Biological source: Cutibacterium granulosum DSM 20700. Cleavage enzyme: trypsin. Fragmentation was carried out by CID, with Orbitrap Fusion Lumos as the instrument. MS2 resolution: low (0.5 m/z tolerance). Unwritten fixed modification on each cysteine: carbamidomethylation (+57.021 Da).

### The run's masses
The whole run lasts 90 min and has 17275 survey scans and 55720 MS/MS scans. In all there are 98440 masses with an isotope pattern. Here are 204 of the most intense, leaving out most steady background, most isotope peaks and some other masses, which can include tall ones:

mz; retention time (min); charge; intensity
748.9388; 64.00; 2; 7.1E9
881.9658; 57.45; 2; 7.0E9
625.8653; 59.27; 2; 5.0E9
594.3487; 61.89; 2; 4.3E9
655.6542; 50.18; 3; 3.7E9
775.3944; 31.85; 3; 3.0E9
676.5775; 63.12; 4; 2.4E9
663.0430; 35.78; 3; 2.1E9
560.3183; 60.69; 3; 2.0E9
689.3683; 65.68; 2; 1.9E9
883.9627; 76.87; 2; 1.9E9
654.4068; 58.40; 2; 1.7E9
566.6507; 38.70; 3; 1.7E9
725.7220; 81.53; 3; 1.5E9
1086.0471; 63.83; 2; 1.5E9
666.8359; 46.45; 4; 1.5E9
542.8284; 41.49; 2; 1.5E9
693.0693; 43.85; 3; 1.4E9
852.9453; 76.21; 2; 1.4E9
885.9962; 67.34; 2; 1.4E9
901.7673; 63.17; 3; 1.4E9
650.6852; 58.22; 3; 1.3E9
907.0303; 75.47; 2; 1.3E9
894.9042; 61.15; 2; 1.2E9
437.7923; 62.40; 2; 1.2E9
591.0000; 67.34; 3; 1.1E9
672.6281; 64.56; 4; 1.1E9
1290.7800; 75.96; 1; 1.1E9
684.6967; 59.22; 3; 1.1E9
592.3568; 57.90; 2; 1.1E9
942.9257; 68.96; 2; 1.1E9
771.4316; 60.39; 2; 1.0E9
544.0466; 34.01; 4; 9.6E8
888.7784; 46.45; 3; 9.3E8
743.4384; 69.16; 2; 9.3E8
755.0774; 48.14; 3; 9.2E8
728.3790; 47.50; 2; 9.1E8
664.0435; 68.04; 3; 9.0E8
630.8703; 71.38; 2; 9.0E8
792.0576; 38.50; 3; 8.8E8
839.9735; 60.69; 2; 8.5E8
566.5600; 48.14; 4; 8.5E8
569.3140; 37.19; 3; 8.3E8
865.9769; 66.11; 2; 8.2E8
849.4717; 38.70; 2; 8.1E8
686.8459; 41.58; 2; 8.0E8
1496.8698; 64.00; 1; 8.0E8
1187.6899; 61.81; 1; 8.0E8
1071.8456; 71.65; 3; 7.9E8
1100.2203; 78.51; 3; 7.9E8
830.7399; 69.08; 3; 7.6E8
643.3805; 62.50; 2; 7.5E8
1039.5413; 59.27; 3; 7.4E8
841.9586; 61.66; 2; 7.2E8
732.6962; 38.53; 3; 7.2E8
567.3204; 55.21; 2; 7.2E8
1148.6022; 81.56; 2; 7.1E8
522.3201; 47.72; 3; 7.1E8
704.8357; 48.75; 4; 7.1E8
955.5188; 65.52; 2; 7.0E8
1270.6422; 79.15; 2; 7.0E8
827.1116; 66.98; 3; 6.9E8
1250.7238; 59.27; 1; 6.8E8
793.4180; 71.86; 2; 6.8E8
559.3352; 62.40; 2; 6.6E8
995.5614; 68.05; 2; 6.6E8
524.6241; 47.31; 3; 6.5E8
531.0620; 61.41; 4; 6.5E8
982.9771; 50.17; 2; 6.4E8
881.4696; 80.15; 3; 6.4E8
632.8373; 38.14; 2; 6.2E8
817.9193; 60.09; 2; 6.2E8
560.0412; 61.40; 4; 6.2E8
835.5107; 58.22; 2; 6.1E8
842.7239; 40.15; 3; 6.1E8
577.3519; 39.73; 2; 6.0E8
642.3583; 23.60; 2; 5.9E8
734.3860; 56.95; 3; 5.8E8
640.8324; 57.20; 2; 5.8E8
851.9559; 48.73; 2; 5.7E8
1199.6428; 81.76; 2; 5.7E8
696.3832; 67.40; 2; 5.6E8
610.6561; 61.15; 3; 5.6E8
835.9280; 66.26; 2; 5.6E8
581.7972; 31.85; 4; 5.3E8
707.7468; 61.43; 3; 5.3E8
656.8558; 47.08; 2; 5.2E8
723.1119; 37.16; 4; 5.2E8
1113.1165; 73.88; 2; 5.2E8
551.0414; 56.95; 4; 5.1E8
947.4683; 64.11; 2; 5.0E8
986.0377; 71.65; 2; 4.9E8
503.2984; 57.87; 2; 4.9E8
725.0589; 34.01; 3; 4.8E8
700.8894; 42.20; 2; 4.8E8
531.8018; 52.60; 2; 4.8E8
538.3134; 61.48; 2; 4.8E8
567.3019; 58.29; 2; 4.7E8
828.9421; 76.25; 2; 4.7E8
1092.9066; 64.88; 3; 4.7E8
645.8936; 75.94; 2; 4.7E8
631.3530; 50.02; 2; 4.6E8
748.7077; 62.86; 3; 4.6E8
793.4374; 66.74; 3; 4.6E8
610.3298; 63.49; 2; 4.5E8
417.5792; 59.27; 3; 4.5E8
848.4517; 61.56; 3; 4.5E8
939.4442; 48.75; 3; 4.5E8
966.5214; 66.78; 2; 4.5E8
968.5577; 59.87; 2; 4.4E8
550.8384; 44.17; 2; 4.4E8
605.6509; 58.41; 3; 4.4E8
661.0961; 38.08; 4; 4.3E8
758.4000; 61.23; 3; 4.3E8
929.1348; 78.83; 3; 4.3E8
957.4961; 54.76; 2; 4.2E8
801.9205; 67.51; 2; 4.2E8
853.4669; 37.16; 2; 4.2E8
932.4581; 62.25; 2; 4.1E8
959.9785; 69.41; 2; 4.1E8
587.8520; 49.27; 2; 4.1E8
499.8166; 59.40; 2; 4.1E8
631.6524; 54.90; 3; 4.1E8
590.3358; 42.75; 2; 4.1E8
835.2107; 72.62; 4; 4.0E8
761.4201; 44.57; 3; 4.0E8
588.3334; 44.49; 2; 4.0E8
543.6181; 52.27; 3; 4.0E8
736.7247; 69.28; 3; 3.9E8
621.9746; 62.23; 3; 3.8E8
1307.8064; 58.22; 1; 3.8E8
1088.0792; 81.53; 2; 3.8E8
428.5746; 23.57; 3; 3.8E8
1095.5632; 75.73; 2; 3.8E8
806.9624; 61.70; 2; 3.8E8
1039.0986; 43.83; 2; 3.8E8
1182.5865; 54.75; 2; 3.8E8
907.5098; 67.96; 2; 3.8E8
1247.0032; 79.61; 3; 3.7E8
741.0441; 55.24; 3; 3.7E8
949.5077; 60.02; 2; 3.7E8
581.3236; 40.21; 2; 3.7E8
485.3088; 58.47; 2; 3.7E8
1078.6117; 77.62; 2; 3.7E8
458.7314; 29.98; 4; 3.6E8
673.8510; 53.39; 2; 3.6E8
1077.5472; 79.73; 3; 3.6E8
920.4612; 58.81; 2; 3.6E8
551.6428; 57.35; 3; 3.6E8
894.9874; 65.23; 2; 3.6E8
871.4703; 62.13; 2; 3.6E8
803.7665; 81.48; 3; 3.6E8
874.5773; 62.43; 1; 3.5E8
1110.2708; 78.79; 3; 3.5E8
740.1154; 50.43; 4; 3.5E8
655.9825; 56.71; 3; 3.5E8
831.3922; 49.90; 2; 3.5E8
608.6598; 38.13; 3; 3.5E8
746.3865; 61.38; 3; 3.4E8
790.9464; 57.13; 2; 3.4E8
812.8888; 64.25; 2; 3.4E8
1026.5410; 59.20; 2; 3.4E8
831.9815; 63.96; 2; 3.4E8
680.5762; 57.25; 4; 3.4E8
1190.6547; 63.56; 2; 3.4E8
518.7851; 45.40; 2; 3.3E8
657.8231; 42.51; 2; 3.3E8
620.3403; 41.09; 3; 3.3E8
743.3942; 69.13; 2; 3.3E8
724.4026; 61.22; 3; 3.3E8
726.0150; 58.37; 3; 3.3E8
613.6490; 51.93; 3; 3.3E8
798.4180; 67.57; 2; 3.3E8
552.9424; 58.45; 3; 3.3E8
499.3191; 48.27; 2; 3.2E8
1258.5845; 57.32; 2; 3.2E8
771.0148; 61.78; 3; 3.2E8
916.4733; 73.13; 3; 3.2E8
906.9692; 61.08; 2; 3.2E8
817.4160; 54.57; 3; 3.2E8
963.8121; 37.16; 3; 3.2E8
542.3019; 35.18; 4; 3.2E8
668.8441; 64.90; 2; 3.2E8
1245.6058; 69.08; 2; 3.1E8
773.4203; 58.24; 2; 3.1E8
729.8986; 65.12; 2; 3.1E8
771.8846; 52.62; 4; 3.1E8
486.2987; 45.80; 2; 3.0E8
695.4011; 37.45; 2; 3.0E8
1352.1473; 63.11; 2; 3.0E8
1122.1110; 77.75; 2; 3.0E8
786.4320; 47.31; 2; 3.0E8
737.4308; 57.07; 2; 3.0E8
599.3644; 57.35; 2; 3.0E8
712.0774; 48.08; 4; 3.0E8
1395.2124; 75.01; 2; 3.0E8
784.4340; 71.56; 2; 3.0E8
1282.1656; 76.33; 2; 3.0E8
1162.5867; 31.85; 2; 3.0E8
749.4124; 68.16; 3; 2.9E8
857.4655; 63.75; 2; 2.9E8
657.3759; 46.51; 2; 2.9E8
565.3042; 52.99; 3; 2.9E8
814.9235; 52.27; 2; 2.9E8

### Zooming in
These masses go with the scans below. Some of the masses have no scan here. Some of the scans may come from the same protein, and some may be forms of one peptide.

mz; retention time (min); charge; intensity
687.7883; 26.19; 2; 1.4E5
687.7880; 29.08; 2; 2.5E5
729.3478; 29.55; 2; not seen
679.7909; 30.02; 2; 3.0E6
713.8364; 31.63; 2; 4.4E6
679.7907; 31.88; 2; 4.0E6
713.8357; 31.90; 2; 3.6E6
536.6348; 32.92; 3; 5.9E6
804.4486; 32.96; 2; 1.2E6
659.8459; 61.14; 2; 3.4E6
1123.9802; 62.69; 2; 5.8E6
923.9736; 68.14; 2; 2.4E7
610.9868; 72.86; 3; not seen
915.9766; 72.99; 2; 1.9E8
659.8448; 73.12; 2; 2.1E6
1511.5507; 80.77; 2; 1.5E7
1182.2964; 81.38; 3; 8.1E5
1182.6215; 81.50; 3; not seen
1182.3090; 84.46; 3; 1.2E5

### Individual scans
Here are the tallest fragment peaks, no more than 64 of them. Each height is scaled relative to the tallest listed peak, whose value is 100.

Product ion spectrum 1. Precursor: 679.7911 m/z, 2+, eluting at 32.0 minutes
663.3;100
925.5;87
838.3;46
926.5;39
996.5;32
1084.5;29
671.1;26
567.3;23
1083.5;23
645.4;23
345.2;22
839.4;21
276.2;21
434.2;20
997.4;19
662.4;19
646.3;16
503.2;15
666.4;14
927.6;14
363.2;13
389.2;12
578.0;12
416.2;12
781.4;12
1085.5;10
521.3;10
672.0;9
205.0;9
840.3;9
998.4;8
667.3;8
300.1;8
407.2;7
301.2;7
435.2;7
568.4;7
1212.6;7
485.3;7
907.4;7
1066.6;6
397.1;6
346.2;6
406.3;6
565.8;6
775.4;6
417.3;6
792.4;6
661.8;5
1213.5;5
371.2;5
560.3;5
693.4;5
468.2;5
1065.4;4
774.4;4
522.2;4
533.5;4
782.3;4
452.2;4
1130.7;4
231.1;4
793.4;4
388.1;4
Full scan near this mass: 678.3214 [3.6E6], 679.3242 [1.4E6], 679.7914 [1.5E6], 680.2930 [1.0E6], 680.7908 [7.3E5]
What each peak is: 407.2 -> y3 | 567.3 -> y4 | 666.4 -> y5 | 781.4 -> y6 | 838.3 -> y7 | 925.5 -> y8 | 996.5 -> y9 | 578.0 -> y11 2+ | 205.0 -> b2 | 363.2 -> b4 | 434.2 -> b5 | 521.3 -> b6 | 693.4 -> b8 | 792.4 -> b9 | 1212.6 -> b12 | 389.2 -> y3-H2O | 907.4 -> y8-H2O | 345.2 -> b4-H2O | 416.2 -> b5-H2O | 503.2 -> b6-H2O | 560.3 -> b7-H2O | 774.4 -> b9-H2O | 406.3 -> a5 | 276.2 -> y2 or b3 | 1083.5 -> y10 or b11 | 671.1 -> precursor-H2O 2+ | 435.2 -> b5 13C | 522.2 -> b6 13C | 568.4 -> y4 13C | 667.3 -> y5 13C | 782.3 -> y6 13C | 839.4 -> y7 13C | 926.5 -> y8 13C | 997.4 -> y9 13C | 1213.5 -> b12 13C
Interpretation: FGASASGDVCMEK 99%

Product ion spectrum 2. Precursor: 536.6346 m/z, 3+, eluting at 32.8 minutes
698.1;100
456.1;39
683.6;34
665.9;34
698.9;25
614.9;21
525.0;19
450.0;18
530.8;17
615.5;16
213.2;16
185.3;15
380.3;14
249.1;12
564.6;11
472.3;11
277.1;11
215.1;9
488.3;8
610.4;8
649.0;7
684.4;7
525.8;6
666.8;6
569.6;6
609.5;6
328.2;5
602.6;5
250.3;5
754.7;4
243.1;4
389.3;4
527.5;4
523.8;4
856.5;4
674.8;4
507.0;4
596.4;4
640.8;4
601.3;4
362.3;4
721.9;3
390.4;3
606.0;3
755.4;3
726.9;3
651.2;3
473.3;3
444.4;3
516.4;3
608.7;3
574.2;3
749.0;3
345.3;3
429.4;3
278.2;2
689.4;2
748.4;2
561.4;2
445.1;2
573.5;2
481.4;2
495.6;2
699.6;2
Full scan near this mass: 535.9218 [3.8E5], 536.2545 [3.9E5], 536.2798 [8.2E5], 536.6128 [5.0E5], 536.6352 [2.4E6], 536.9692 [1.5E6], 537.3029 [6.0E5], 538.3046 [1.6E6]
What each peak is: 389.3 -> y3 | 488.3 -> y4 | 856.5 -> y8 | 507.0 -> y9 2+ | 564.6 -> y10 2+ | 614.9 -> y11 2+ | 683.6 -> y12 2+ | 456.1 -> y12 3+ | 243.1 -> b2 | 596.4 -> b5 | 215.1 -> a2 | 380.3 -> y7 2+ or b3 | 530.8 -> precursor-H2O 3+
Interpretation: LEHTDRPSALVLTR 99%

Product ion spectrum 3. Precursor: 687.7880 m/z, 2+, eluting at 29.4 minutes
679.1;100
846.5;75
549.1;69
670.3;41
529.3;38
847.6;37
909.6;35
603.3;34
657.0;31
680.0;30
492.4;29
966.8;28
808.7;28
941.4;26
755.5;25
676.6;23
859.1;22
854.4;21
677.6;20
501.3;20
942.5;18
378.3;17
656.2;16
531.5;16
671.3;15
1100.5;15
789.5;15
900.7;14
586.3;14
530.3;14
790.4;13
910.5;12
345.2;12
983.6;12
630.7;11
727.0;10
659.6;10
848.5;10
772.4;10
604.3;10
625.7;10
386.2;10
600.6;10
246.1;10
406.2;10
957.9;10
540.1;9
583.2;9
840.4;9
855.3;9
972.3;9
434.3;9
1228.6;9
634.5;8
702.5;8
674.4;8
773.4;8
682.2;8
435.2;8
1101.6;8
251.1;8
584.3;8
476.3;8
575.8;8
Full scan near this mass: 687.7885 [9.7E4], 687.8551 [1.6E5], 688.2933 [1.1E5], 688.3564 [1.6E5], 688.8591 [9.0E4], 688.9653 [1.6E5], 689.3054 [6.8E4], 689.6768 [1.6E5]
Compared with scan 1, the neutral mass is about 15.99 Da heavier. Shared peaks include that scan's b5. Moved by the same mass: that scan's b12 to 1228.6, y4 to 583.2, y5 to 682.2, y7 to 854.4, y8 to 941.4.
What each peak is: 583.2 -> y4 | 682.2 -> y5 | 854.4 -> y7 | 941.4 -> y8 | 434.3 -> b5 | 1228.6 -> b12 | 345.2 -> b4-H2O | 406.2 -> a5 or y3-NH3 | 679.1 -> precursor-H2O 2+ | 855.3 -> y7 13C | 942.5 -> y8 13C
Interpretation: FGASASGDVCM[Oxidation]EK 90%

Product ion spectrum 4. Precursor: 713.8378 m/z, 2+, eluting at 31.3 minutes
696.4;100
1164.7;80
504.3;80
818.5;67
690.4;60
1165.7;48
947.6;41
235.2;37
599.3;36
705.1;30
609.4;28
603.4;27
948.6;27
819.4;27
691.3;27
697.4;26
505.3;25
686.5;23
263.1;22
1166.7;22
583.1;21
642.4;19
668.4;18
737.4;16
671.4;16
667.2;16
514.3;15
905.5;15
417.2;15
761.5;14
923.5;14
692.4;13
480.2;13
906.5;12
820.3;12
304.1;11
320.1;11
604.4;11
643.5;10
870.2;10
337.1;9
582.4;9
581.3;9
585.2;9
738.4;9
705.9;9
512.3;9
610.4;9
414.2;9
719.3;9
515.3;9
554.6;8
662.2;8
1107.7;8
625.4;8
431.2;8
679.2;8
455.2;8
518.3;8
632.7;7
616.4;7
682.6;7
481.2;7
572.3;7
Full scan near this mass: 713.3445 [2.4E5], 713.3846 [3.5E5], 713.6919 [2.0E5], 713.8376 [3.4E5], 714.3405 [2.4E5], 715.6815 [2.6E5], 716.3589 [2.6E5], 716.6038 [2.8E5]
What each peak is: 304.1 -> y2 | 417.2 -> y3 | 504.3 -> y4 | 603.4 -> y5 | 690.4 -> y6 | 761.5 -> y7 | 818.5 -> y8 | 947.6 -> y9 | 1107.7 -> y10 | 554.6 -> y10 2+ | 1164.7 -> y11 | 583.1 -> y11 2+ | 632.7 -> y12 2+ | 263.1 -> b2 | 320.1 -> b3 | 480.2 -> b4 | 609.4 -> b5 | 737.4 -> b7 | 923.5 -> b9 | 719.3 -> b7-H2O | 905.5 -> b9-H2O | 235.2 -> a2 | 581.3 -> a5 | 705.1 -> precursor-H2O 2+ | 505.3 -> y4 13C | 604.4 -> y5 13C | 610.4 -> b5 13C | 691.3 -> y6 13C | 738.4 -> b7 13C | 819.4 -> y8 13C | 948.6 -> y9 13C | 1165.7 -> y11 13C
Interpretation: YVGCEGASVSIER 99%

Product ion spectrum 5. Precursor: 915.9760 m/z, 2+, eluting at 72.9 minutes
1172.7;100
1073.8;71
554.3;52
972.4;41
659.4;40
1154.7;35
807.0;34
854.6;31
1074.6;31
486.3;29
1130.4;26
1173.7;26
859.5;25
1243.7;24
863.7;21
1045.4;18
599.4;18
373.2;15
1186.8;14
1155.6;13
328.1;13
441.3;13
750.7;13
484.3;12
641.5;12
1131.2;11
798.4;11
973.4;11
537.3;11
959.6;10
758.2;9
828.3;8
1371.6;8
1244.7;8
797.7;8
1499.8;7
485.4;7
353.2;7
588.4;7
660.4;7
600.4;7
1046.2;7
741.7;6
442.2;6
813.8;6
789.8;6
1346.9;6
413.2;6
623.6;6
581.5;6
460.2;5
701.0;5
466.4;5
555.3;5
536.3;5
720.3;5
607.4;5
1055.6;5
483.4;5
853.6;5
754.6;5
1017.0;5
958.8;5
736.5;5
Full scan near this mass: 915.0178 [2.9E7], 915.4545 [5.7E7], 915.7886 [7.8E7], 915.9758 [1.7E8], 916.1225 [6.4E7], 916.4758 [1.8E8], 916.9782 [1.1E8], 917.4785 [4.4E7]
What each peak is: 460.2 -> y4 | 588.4 -> y5 | 659.4 -> y6 | 859.5 -> y8 | 972.4 -> b9 | 537.3 -> b10 2+ | 1172.7 -> b11 | 1243.7 -> b12 | 1371.6 -> b13 | 1499.8 -> b14 | 750.7 -> b14 2+ | 807.0 -> b15 2+ | 863.7 -> b16 2+ | 641.5 -> y6-H2O | 1055.6 -> b10-H2O | 1154.7 -> b11-H2O | 660.4 -> y6 13C | 973.4 -> b9 13C | 1155.6 -> b11-H2O 13C | 1173.7 -> b11 13C | 1244.7 -> b12 13C
Interpretation: FGMTAEHVVTVAQQLLS 99%

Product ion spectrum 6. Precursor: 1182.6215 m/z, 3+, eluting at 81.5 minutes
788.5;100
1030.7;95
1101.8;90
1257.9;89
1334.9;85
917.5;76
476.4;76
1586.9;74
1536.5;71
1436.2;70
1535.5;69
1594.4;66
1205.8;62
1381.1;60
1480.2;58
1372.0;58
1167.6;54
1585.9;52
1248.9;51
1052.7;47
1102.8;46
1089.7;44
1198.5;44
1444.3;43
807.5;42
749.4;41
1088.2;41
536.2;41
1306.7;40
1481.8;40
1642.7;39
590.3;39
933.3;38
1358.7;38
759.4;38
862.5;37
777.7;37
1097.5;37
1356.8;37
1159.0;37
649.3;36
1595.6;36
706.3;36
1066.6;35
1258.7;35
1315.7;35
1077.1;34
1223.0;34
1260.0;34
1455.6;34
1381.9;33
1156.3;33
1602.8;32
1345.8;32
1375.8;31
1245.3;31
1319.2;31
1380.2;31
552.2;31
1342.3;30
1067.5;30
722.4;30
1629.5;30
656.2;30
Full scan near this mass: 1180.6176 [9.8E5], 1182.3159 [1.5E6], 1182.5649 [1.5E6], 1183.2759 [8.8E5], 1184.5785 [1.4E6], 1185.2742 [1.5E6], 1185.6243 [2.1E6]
What each peak is: 476.4 -> y4 | 788.5 -> y7 | 917.5 -> y8 | 1030.7 -> y9 | 1101.8 -> y10 | 1257.9 -> y12 | 1356.8 -> y13 | 706.3 -> b7 | 1066.6 -> b11 | 1102.8 -> y10 13C
Interpretation: GGYVLSEASSDPQ[Deamidated]LILIATGSEVGVALEAQLSLEK 60%; GGYVLSEASSDPQLILIATGSEVGVALEAQLSLEK as its M+1 isotope 5%
The 1 Da shift has two readings: isotope or deamidation.

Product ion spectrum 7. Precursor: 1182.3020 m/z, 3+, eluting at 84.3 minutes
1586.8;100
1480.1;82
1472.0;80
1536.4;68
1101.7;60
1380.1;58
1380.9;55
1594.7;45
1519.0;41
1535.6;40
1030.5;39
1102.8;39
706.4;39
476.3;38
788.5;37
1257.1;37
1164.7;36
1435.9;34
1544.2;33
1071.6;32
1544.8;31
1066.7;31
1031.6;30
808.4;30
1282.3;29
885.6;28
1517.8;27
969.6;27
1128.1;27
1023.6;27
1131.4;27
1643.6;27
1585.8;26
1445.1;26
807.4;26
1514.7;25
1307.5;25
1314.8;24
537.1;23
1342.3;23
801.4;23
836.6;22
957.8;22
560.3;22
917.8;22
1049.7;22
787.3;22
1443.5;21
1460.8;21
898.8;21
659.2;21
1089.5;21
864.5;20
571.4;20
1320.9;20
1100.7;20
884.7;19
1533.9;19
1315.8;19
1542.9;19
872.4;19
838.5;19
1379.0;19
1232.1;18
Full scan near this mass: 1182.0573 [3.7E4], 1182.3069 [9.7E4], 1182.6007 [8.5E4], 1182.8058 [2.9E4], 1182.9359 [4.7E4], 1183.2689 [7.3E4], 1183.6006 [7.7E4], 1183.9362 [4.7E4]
What each peak is: 476.3 -> y4 | 788.5 -> y7 | 1101.7 -> y10 | 1071.6 -> y21 2+ | 1128.1 -> y22 2+ | 706.4 -> b7 | 864.5 -> b9 | 1517.8 -> b15 | 872.4 -> b17 2+ | 1314.8 -> b27 2+ | 1535.6 -> b31 2+ | 571.4 -> y5-H2O | 1030.5 -> y9 or b21 2+ | 1102.8 -> y10 13C
Interpretation: GGYVLSEASSDPQLILIATGSEVGVALEAQLSLEK 90%

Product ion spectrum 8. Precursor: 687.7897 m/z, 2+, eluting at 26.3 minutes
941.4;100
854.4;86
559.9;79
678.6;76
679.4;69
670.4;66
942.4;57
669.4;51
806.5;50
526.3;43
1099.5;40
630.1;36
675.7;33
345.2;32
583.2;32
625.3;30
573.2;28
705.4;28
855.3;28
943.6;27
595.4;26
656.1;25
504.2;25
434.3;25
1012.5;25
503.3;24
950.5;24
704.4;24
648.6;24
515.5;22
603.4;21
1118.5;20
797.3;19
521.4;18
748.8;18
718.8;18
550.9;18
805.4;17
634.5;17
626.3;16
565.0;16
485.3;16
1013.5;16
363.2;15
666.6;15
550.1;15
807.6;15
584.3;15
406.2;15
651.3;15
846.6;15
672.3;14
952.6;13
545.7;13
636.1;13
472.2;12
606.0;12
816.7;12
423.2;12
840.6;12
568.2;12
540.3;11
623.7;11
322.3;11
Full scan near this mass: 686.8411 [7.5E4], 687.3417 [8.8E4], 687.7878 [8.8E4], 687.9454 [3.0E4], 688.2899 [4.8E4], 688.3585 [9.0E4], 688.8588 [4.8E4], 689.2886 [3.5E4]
Same precursor as scan 3, but 3 min earlier. The peaks in common include that scan's b5, y4, y7 and y8.
What each peak is: 423.2 -> y3 | 583.2 -> y4 | 797.3 -> y6 | 854.4 -> y7 | 941.4 -> y8 | 1012.5 -> y9 | 1099.5 -> y10 | 363.2 -> b4 | 434.3 -> b5 | 521.4 -> b6 | 345.2 -> b4-H2O | 503.3 -> b6-H2O | 406.2 -> a5 or y3-NH3 | 678.6 -> precursor-H2O 2+ | 584.3 -> y4 13C | 855.3 -> y7 13C | 942.4 -> y8 13C | 1013.5 -> y9 13C
Interpretation: FGASASGDVCM[Oxidation]EK 99%

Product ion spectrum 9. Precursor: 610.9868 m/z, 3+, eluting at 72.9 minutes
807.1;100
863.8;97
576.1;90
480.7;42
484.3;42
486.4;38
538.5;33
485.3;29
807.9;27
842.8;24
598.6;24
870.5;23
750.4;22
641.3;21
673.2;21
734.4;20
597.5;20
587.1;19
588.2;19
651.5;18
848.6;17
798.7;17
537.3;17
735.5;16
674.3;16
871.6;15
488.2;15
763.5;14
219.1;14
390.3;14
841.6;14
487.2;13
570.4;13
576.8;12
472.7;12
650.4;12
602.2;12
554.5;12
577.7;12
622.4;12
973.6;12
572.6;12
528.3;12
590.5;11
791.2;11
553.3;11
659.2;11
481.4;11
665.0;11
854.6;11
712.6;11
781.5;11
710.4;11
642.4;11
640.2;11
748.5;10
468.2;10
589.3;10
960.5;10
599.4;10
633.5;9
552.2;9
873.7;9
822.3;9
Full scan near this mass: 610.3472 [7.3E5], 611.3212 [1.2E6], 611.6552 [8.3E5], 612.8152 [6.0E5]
Same neutral mass as scan 5, in a different charge state and at about the same time. Shared peaks include that scan's b10 2+, b14 2+, b15 2+, b16 2+ and y6.
What each peak is: 219.1 -> y2 | 659.2 -> y6 | 748.5 -> y14 2+ | 537.3 -> b10 2+ | 587.1 -> b11 2+ | 622.4 -> b12 2+ | 750.4 -> b14 2+ | 807.1 -> b15 2+ | 863.8 -> b16 2+ | 641.3 -> y6-H2O | 642.4 -> y6-H2O 13C
Interpretation: FGMTAEHVVTVAQQLLS 99%

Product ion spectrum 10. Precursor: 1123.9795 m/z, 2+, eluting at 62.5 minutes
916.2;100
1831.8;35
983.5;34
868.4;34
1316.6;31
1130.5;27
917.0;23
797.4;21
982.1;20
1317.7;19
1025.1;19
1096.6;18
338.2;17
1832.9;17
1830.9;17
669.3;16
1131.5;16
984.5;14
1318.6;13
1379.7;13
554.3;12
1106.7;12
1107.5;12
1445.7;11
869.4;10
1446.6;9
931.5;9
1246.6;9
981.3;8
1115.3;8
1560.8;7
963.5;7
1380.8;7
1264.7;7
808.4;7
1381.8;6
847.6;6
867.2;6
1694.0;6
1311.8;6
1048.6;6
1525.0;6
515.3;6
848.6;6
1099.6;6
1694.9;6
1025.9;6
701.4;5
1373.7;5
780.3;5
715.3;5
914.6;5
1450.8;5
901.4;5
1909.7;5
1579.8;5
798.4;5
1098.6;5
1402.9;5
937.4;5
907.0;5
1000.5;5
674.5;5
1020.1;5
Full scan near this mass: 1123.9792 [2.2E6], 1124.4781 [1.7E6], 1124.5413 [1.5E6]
What each peak is: 338.2 -> y2 | 554.3 -> y4 | 669.3 -> y5 | 797.4 -> y6 | 868.4 -> y7 | 983.5 -> y8 | 1130.5 -> y9 | 1316.6 -> y10 | 1445.7 -> y11 | 1830.9 -> y14 | 916.2 -> y14 2+ | 981.3 -> y15 2+ | 1025.1 -> y16 2+ | 674.5 -> b6 | 931.5 -> b8 | 1264.7 -> b10 | 1379.7 -> b11 | 1450.8 -> b12 | 1909.7 -> b16 | 780.3 -> y6-NH3 | 907.0 -> y14-H2O 2+ | 1099.6 -> b9-H2O | 1246.6 -> b10-H2O | 1560.8 -> b13-H2O | 1115.3 -> precursor-H2O 2+ | 798.4 -> y6 13C | 869.4 -> y7 13C | 984.5 -> y8 13C | 1131.5 -> y9 13C | 1317.7 -> y10 13C | 1380.8 -> b11 13C | 1446.6 -> y11 13C
Interpretation: VVSMPCQEWFDAQDTDYR 99%

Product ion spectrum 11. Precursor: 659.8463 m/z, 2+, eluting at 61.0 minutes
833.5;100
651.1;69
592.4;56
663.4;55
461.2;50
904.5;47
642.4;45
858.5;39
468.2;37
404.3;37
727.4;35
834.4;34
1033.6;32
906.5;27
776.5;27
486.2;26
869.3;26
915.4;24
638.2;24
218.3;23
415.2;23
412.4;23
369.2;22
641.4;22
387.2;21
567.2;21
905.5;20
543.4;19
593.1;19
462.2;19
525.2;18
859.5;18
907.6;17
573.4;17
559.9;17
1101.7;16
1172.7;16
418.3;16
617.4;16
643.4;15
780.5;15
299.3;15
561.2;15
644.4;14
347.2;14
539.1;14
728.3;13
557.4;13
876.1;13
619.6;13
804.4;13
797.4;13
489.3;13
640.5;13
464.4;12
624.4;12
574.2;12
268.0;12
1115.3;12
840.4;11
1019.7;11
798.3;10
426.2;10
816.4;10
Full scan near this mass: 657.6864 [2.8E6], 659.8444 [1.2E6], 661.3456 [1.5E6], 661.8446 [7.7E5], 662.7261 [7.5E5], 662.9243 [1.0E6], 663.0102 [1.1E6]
What each peak is: 218.3 -> y2 | 404.3 -> y3 | 461.2 -> y4 | 592.4 -> y5 | 663.4 -> y6 | 776.5 -> y7 | 833.5 -> y8 | 904.5 -> y9 | 1033.6 -> y10 | 415.2 -> b4 | 486.2 -> b5 | 543.4 -> b6 | 727.4 -> b8 | 858.5 -> b9 | 915.4 -> b10 | 1101.7 -> b11 | 1172.7 -> b12 | 816.4 -> y8-NH3 | 468.2 -> b5-H2O | 840.4 -> b9-H2O | 387.2 -> a4 or y3-NH3 | 651.1 -> precursor-H2O 2+ | 462.2 -> y4 13C | 728.3 -> b8 13C | 834.4 -> y8 13C | 859.5 -> b9 13C | 905.5 -> y9 13C
Interpretation: VSVEAGIAMGWAK 99%

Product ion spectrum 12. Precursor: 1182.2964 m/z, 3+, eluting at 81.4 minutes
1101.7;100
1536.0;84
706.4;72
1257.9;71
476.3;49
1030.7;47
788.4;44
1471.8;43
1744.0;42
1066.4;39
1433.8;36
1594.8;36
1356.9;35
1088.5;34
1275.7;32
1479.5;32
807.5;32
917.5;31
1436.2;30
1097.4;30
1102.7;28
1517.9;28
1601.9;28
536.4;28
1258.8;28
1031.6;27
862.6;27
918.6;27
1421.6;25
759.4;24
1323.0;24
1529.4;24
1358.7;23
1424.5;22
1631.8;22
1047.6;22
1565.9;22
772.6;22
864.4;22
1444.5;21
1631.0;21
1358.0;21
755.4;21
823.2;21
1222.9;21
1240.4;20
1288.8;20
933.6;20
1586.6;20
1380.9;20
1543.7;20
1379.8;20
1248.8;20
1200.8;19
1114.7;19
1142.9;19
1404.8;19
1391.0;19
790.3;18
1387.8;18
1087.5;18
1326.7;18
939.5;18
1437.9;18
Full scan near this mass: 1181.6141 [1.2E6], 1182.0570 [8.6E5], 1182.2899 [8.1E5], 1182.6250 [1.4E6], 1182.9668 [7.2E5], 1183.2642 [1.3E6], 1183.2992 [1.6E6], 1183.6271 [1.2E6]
Same precursor as scan 7, but 3 min earlier. Shared peaks include that scan's b7, b9, b15, y4, y7 and y10.
What each peak is: 476.3 -> y4 | 788.4 -> y7 | 917.5 -> y8 | 1101.7 -> y10 | 1200.8 -> y11 | 1257.9 -> y12 | 1356.9 -> y13 | 1240.4 -> y24 2+ | 706.4 -> b7 | 864.4 -> b9 | 1066.4 -> b11 | 1404.8 -> b14 | 1517.9 -> b15 | 1631.0 -> b16 | 1744.0 -> b17 | 1222.9 -> b25 2+ | 1288.8 -> y25-H2O 2+ | 933.6 -> b10-H2O | 759.4 -> b8-H2O or b15 2+ | 1030.7 -> y9 or b21 2+ | 1102.7 -> y10 13C | 1258.8 -> y12 13C | 1358.0 -> y13 13C | 1631.8 -> b16 13C
Interpretation: GGYVLSEASSDPQLILIATGSEVGVALEAQLSLEK 90%

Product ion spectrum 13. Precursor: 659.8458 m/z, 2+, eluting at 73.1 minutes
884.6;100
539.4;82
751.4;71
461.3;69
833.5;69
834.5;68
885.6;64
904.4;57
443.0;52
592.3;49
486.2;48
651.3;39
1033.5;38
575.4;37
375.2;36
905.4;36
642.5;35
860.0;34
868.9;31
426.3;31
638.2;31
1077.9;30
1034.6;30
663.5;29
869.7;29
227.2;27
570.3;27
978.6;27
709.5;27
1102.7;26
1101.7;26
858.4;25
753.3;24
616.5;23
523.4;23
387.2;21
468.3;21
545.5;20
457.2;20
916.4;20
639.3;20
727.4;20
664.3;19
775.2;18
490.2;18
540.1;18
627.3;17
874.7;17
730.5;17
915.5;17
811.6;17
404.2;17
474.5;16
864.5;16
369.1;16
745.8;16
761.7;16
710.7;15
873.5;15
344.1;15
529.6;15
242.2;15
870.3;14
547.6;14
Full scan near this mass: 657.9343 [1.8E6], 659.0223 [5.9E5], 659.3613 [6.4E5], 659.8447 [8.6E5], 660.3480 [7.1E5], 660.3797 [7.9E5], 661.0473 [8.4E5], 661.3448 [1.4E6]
Same precursor as scan 11, but 12 min later. Recurring here: scan 11's b10, b11, y3, y4, y5, y8, y9 and y10.
What each peak is: 404.2 -> y3 | 461.3 -> y4 | 592.3 -> y5 | 833.5 -> y8 | 904.4 -> y9 | 1033.5 -> y10 | 486.2 -> b5 | 727.4 -> b8 | 858.4 -> b9 | 915.5 -> b10 | 1101.7 -> b11 | 468.3 -> b5-H2O | 709.5 -> b8-H2O | 387.2 -> y3-NH3 or a4 | 651.3 -> precursor-H2O 2+ | 710.7 -> b8-H2O 13C | 905.4 -> y9 13C | 1034.6 -> y10 13C
Interpretation: VSVEAGIAMGWAK 99%

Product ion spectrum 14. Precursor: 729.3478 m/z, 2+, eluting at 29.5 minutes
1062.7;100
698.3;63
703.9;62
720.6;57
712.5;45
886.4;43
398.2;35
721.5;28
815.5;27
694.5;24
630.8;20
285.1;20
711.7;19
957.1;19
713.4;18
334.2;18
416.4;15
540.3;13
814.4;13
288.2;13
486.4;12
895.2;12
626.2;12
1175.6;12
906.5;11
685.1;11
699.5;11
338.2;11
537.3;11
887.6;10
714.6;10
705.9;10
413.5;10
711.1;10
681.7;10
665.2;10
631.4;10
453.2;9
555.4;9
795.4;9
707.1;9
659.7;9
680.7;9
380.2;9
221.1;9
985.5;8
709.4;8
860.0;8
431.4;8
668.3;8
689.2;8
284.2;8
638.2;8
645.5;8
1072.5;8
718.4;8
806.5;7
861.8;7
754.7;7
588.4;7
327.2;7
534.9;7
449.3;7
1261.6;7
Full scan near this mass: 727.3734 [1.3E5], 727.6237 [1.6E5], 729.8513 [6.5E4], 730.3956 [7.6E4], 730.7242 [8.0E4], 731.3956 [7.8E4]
What each peak is: no assignments
Interpretation: none found

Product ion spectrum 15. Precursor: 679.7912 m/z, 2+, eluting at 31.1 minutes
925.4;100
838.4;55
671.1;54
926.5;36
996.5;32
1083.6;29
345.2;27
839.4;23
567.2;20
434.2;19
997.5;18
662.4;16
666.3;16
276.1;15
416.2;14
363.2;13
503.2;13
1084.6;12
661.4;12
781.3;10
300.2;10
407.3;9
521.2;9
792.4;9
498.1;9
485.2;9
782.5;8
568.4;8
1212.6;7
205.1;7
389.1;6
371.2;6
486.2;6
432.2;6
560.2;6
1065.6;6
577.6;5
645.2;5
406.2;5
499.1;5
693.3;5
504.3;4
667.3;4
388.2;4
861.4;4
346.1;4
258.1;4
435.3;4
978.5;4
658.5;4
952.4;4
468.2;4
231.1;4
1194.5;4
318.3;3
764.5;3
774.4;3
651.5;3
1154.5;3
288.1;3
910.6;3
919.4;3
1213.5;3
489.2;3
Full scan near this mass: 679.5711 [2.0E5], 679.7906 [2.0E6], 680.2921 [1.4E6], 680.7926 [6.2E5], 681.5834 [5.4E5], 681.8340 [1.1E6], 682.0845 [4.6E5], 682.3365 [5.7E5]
Same precursor as scan 1. The peaks in common include scan 1's b12, y3, y4, y5, y6, y7, y8 and y9.
What each peak is: 407.3 -> y3 | 567.2 -> y4 | 666.3 -> y5 | 781.3 -> y6 | 838.4 -> y7 | 925.4 -> y8 | 996.5 -> y9 | 1083.6 -> y10 | 1154.5 -> y11 | 205.1 -> b2 | 363.2 -> b4 | 434.2 -> b5 | 521.2 -> b6 | 693.3 -> b8 | 792.4 -> b9 | 952.4 -> b10 | 1212.6 -> b12 | 389.1 -> y3-H2O | 978.5 -> y9-H2O | 345.2 -> b4-H2O | 416.2 -> b5-H2O | 503.2 -> b6-H2O | 560.2 -> b7-H2O | 774.4 -> b9-H2O | 406.2 -> a5 | 276.1 -> b3 or y2 | 671.1 -> precursor-H2O 2+ | 435.3 -> b5 13C | 568.4 -> y4 13C | 667.3 -> y5 13C | 839.4 -> y7 13C | 926.5 -> y8 13C | 997.5 -> y9 13C | 1084.6 -> y10 13C | 1213.5 -> b12 13C
Interpretation: FGASASGDVCMEK 99%

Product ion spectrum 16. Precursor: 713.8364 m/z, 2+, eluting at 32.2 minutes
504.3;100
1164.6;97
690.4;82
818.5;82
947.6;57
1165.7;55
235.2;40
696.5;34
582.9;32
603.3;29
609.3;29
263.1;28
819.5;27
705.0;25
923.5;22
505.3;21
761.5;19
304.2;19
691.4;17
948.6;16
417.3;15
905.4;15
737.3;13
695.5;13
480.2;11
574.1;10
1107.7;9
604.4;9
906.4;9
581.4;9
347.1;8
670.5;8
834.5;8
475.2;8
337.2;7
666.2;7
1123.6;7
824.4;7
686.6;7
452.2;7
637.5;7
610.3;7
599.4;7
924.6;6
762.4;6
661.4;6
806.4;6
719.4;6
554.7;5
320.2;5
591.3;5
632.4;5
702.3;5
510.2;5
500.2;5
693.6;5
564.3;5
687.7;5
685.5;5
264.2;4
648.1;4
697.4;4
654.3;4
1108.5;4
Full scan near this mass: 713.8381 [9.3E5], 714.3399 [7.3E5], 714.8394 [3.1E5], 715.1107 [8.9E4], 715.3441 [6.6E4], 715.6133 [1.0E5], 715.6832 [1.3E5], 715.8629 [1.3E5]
Same precursor as scan 4. Shared peaks include that scan's y6, y7, y8, y9, y10, y11, y11 2+ and y12 2+.
What each peak is: 304.2 -> y2 | 417.3 -> y3 | 504.3 -> y4 | 603.3 -> y5 | 690.4 -> y6 | 761.5 -> y7 | 818.5 -> y8 | 947.6 -> y9 | 1107.7 -> y10 | 1164.6 -> y11 | 582.9 -> y11 2+ | 632.4 -> y12 2+ | 263.1 -> b2 | 320.2 -> b3 | 480.2 -> b4 | 609.3 -> b5 | 666.2 -> b6 | 737.3 -> b7 | 824.4 -> b8 | 923.5 -> b9 | 1123.6 -> b11 | 591.3 -> b5-H2O | 719.4 -> b7-H2O | 806.4 -> b8-H2O | 905.4 -> b9-H2O | 235.2 -> a2 | 452.2 -> a4 | 581.4 -> a5 | 705.0 -> precursor-H2O 2+ | 505.3 -> y4 13C | 604.4 -> y5 13C | 610.3 -> b5 13C | 691.4 -> y6 13C | 762.4 -> y7 13C | 819.5 -> y8 13C | 906.4 -> b9-H2O 13C | 924.6 -> b9 13C | 948.6 -> y9 13C | 1108.5 -> y10 13C | 1165.7 -> y11 13C
Interpretation: YVGCEGASVSIER 99%

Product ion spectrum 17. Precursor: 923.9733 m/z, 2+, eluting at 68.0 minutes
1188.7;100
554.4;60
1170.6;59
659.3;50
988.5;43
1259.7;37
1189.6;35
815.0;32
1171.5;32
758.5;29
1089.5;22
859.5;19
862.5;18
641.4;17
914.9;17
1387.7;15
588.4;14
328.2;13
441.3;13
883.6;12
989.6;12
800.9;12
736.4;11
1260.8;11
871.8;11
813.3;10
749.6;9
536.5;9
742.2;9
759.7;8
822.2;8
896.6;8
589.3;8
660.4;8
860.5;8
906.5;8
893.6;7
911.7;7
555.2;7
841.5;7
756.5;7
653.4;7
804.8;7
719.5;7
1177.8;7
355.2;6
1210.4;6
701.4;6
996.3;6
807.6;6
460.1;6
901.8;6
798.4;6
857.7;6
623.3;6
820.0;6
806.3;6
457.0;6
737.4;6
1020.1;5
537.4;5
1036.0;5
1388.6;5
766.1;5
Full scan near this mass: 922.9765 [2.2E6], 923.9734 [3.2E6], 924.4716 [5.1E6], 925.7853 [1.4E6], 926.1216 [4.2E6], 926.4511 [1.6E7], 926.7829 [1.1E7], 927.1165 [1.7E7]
Against scan 9, the neutral mass is about 15.99 Da heavier. Shared peaks include scan 9's y6. Shifted by that mass, divided by the ion's charge: that scan's b15 2+ to 815.0, b16 2+ to 871.8.
What each peak is: 588.4 -> y5 | 659.3 -> y6 | 758.5 -> y7 | 859.5 -> y8 | 822.2 -> y15 2+ | 988.5 -> b9 | 1089.5 -> b10 | 1188.7 -> b11 | 1259.7 -> b12 | 1387.7 -> b13 | 815.0 -> b15 2+ | 871.8 -> b16 2+ | 641.4 -> y6-H2O | 1170.6 -> b11-H2O | 914.9 -> precursor-H2O 2+ | 660.4 -> y6 13C | 759.7 -> y7 13C | 860.5 -> y8 13C | 989.6 -> b9 13C | 1171.5 -> b11-H2O 13C | 1189.6 -> b11 13C | 1260.8 -> b12 13C | 1388.6 -> b13 13C
Interpretation: FGM[Oxidation]TAEHVVTVAQQLLS 99%

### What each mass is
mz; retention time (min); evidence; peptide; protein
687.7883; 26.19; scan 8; FGASASGDVCM[Oxidation]EK; Transketolase (A0A9X5LSZ4)
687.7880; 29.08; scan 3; FGASASGDVCM[Oxidation]EK; Transketolase (A0A9X5LSZ4)
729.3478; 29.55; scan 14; unknown; -
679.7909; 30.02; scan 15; FGASASGDVCMEK; Transketolase (A0A9X5LSZ4)
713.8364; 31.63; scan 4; YVGCEGASVSIER; Transketolase (A0A9X5LSZ4)
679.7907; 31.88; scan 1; FGASASGDVCMEK; Transketolase (A0A9X5LSZ4)
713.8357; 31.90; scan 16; YVGCEGASVSIER; Transketolase (A0A9X5LSZ4)
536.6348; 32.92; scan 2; LEHTDRPSALVLTR; Transketolase (A0A9X5LSZ4)
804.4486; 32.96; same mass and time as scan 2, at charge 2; LEHTDRPSALVLTR; Transketolase (A0A9X5LSZ4)
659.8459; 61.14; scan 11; VSVEAGIAMGWAK; Transketolase (A0A9X5LSZ4)
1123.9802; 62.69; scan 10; VVSMPCQEWFDAQDTDYR; Transketolase (A0A9X5LSZ4)
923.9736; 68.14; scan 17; FGM[Oxidation]TAEHVVTVAQQLLS; Transketolase (A0A9X5LSZ4)
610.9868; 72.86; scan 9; FGMTAEHVVTVAQQLLS; Transketolase (A0A9X5LSZ4)
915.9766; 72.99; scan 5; FGMTAEHVVTVAQQLLS; Transketolase (A0A9X5LSZ4)
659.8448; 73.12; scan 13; VSVEAGIAMGWAK; Transketolase (A0A9X5LSZ4)
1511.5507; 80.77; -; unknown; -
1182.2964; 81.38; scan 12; GGYVLSEASSDPQLILIATGSEVGVALEAQLSLEK; Transketolase (A0A9X5LSZ4)
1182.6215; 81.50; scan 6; GGYVLSEASSDPQ[Deamidated]LILIATGSEVGVALEAQLSLEK (uncertain); Transketolase (A0A9X5LSZ4), if the peptide is right
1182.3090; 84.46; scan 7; GGYVLSEASSDPQLILIATGSEVGVALEAQLSLEK; Transketolase (A0A9X5LSZ4)

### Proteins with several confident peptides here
- Scans 1, 2, 3, 4, 5, 7, 8, 9, 10, 11, 12, 13, 15, 16 and 17: 7 peptides of Transketolase (L860_08060, A0A9X5LSZ4). These scans cover residues 528-541, 561-595, 602-619 and 631-686 of its 686 residues. Scan 6 may belong here too.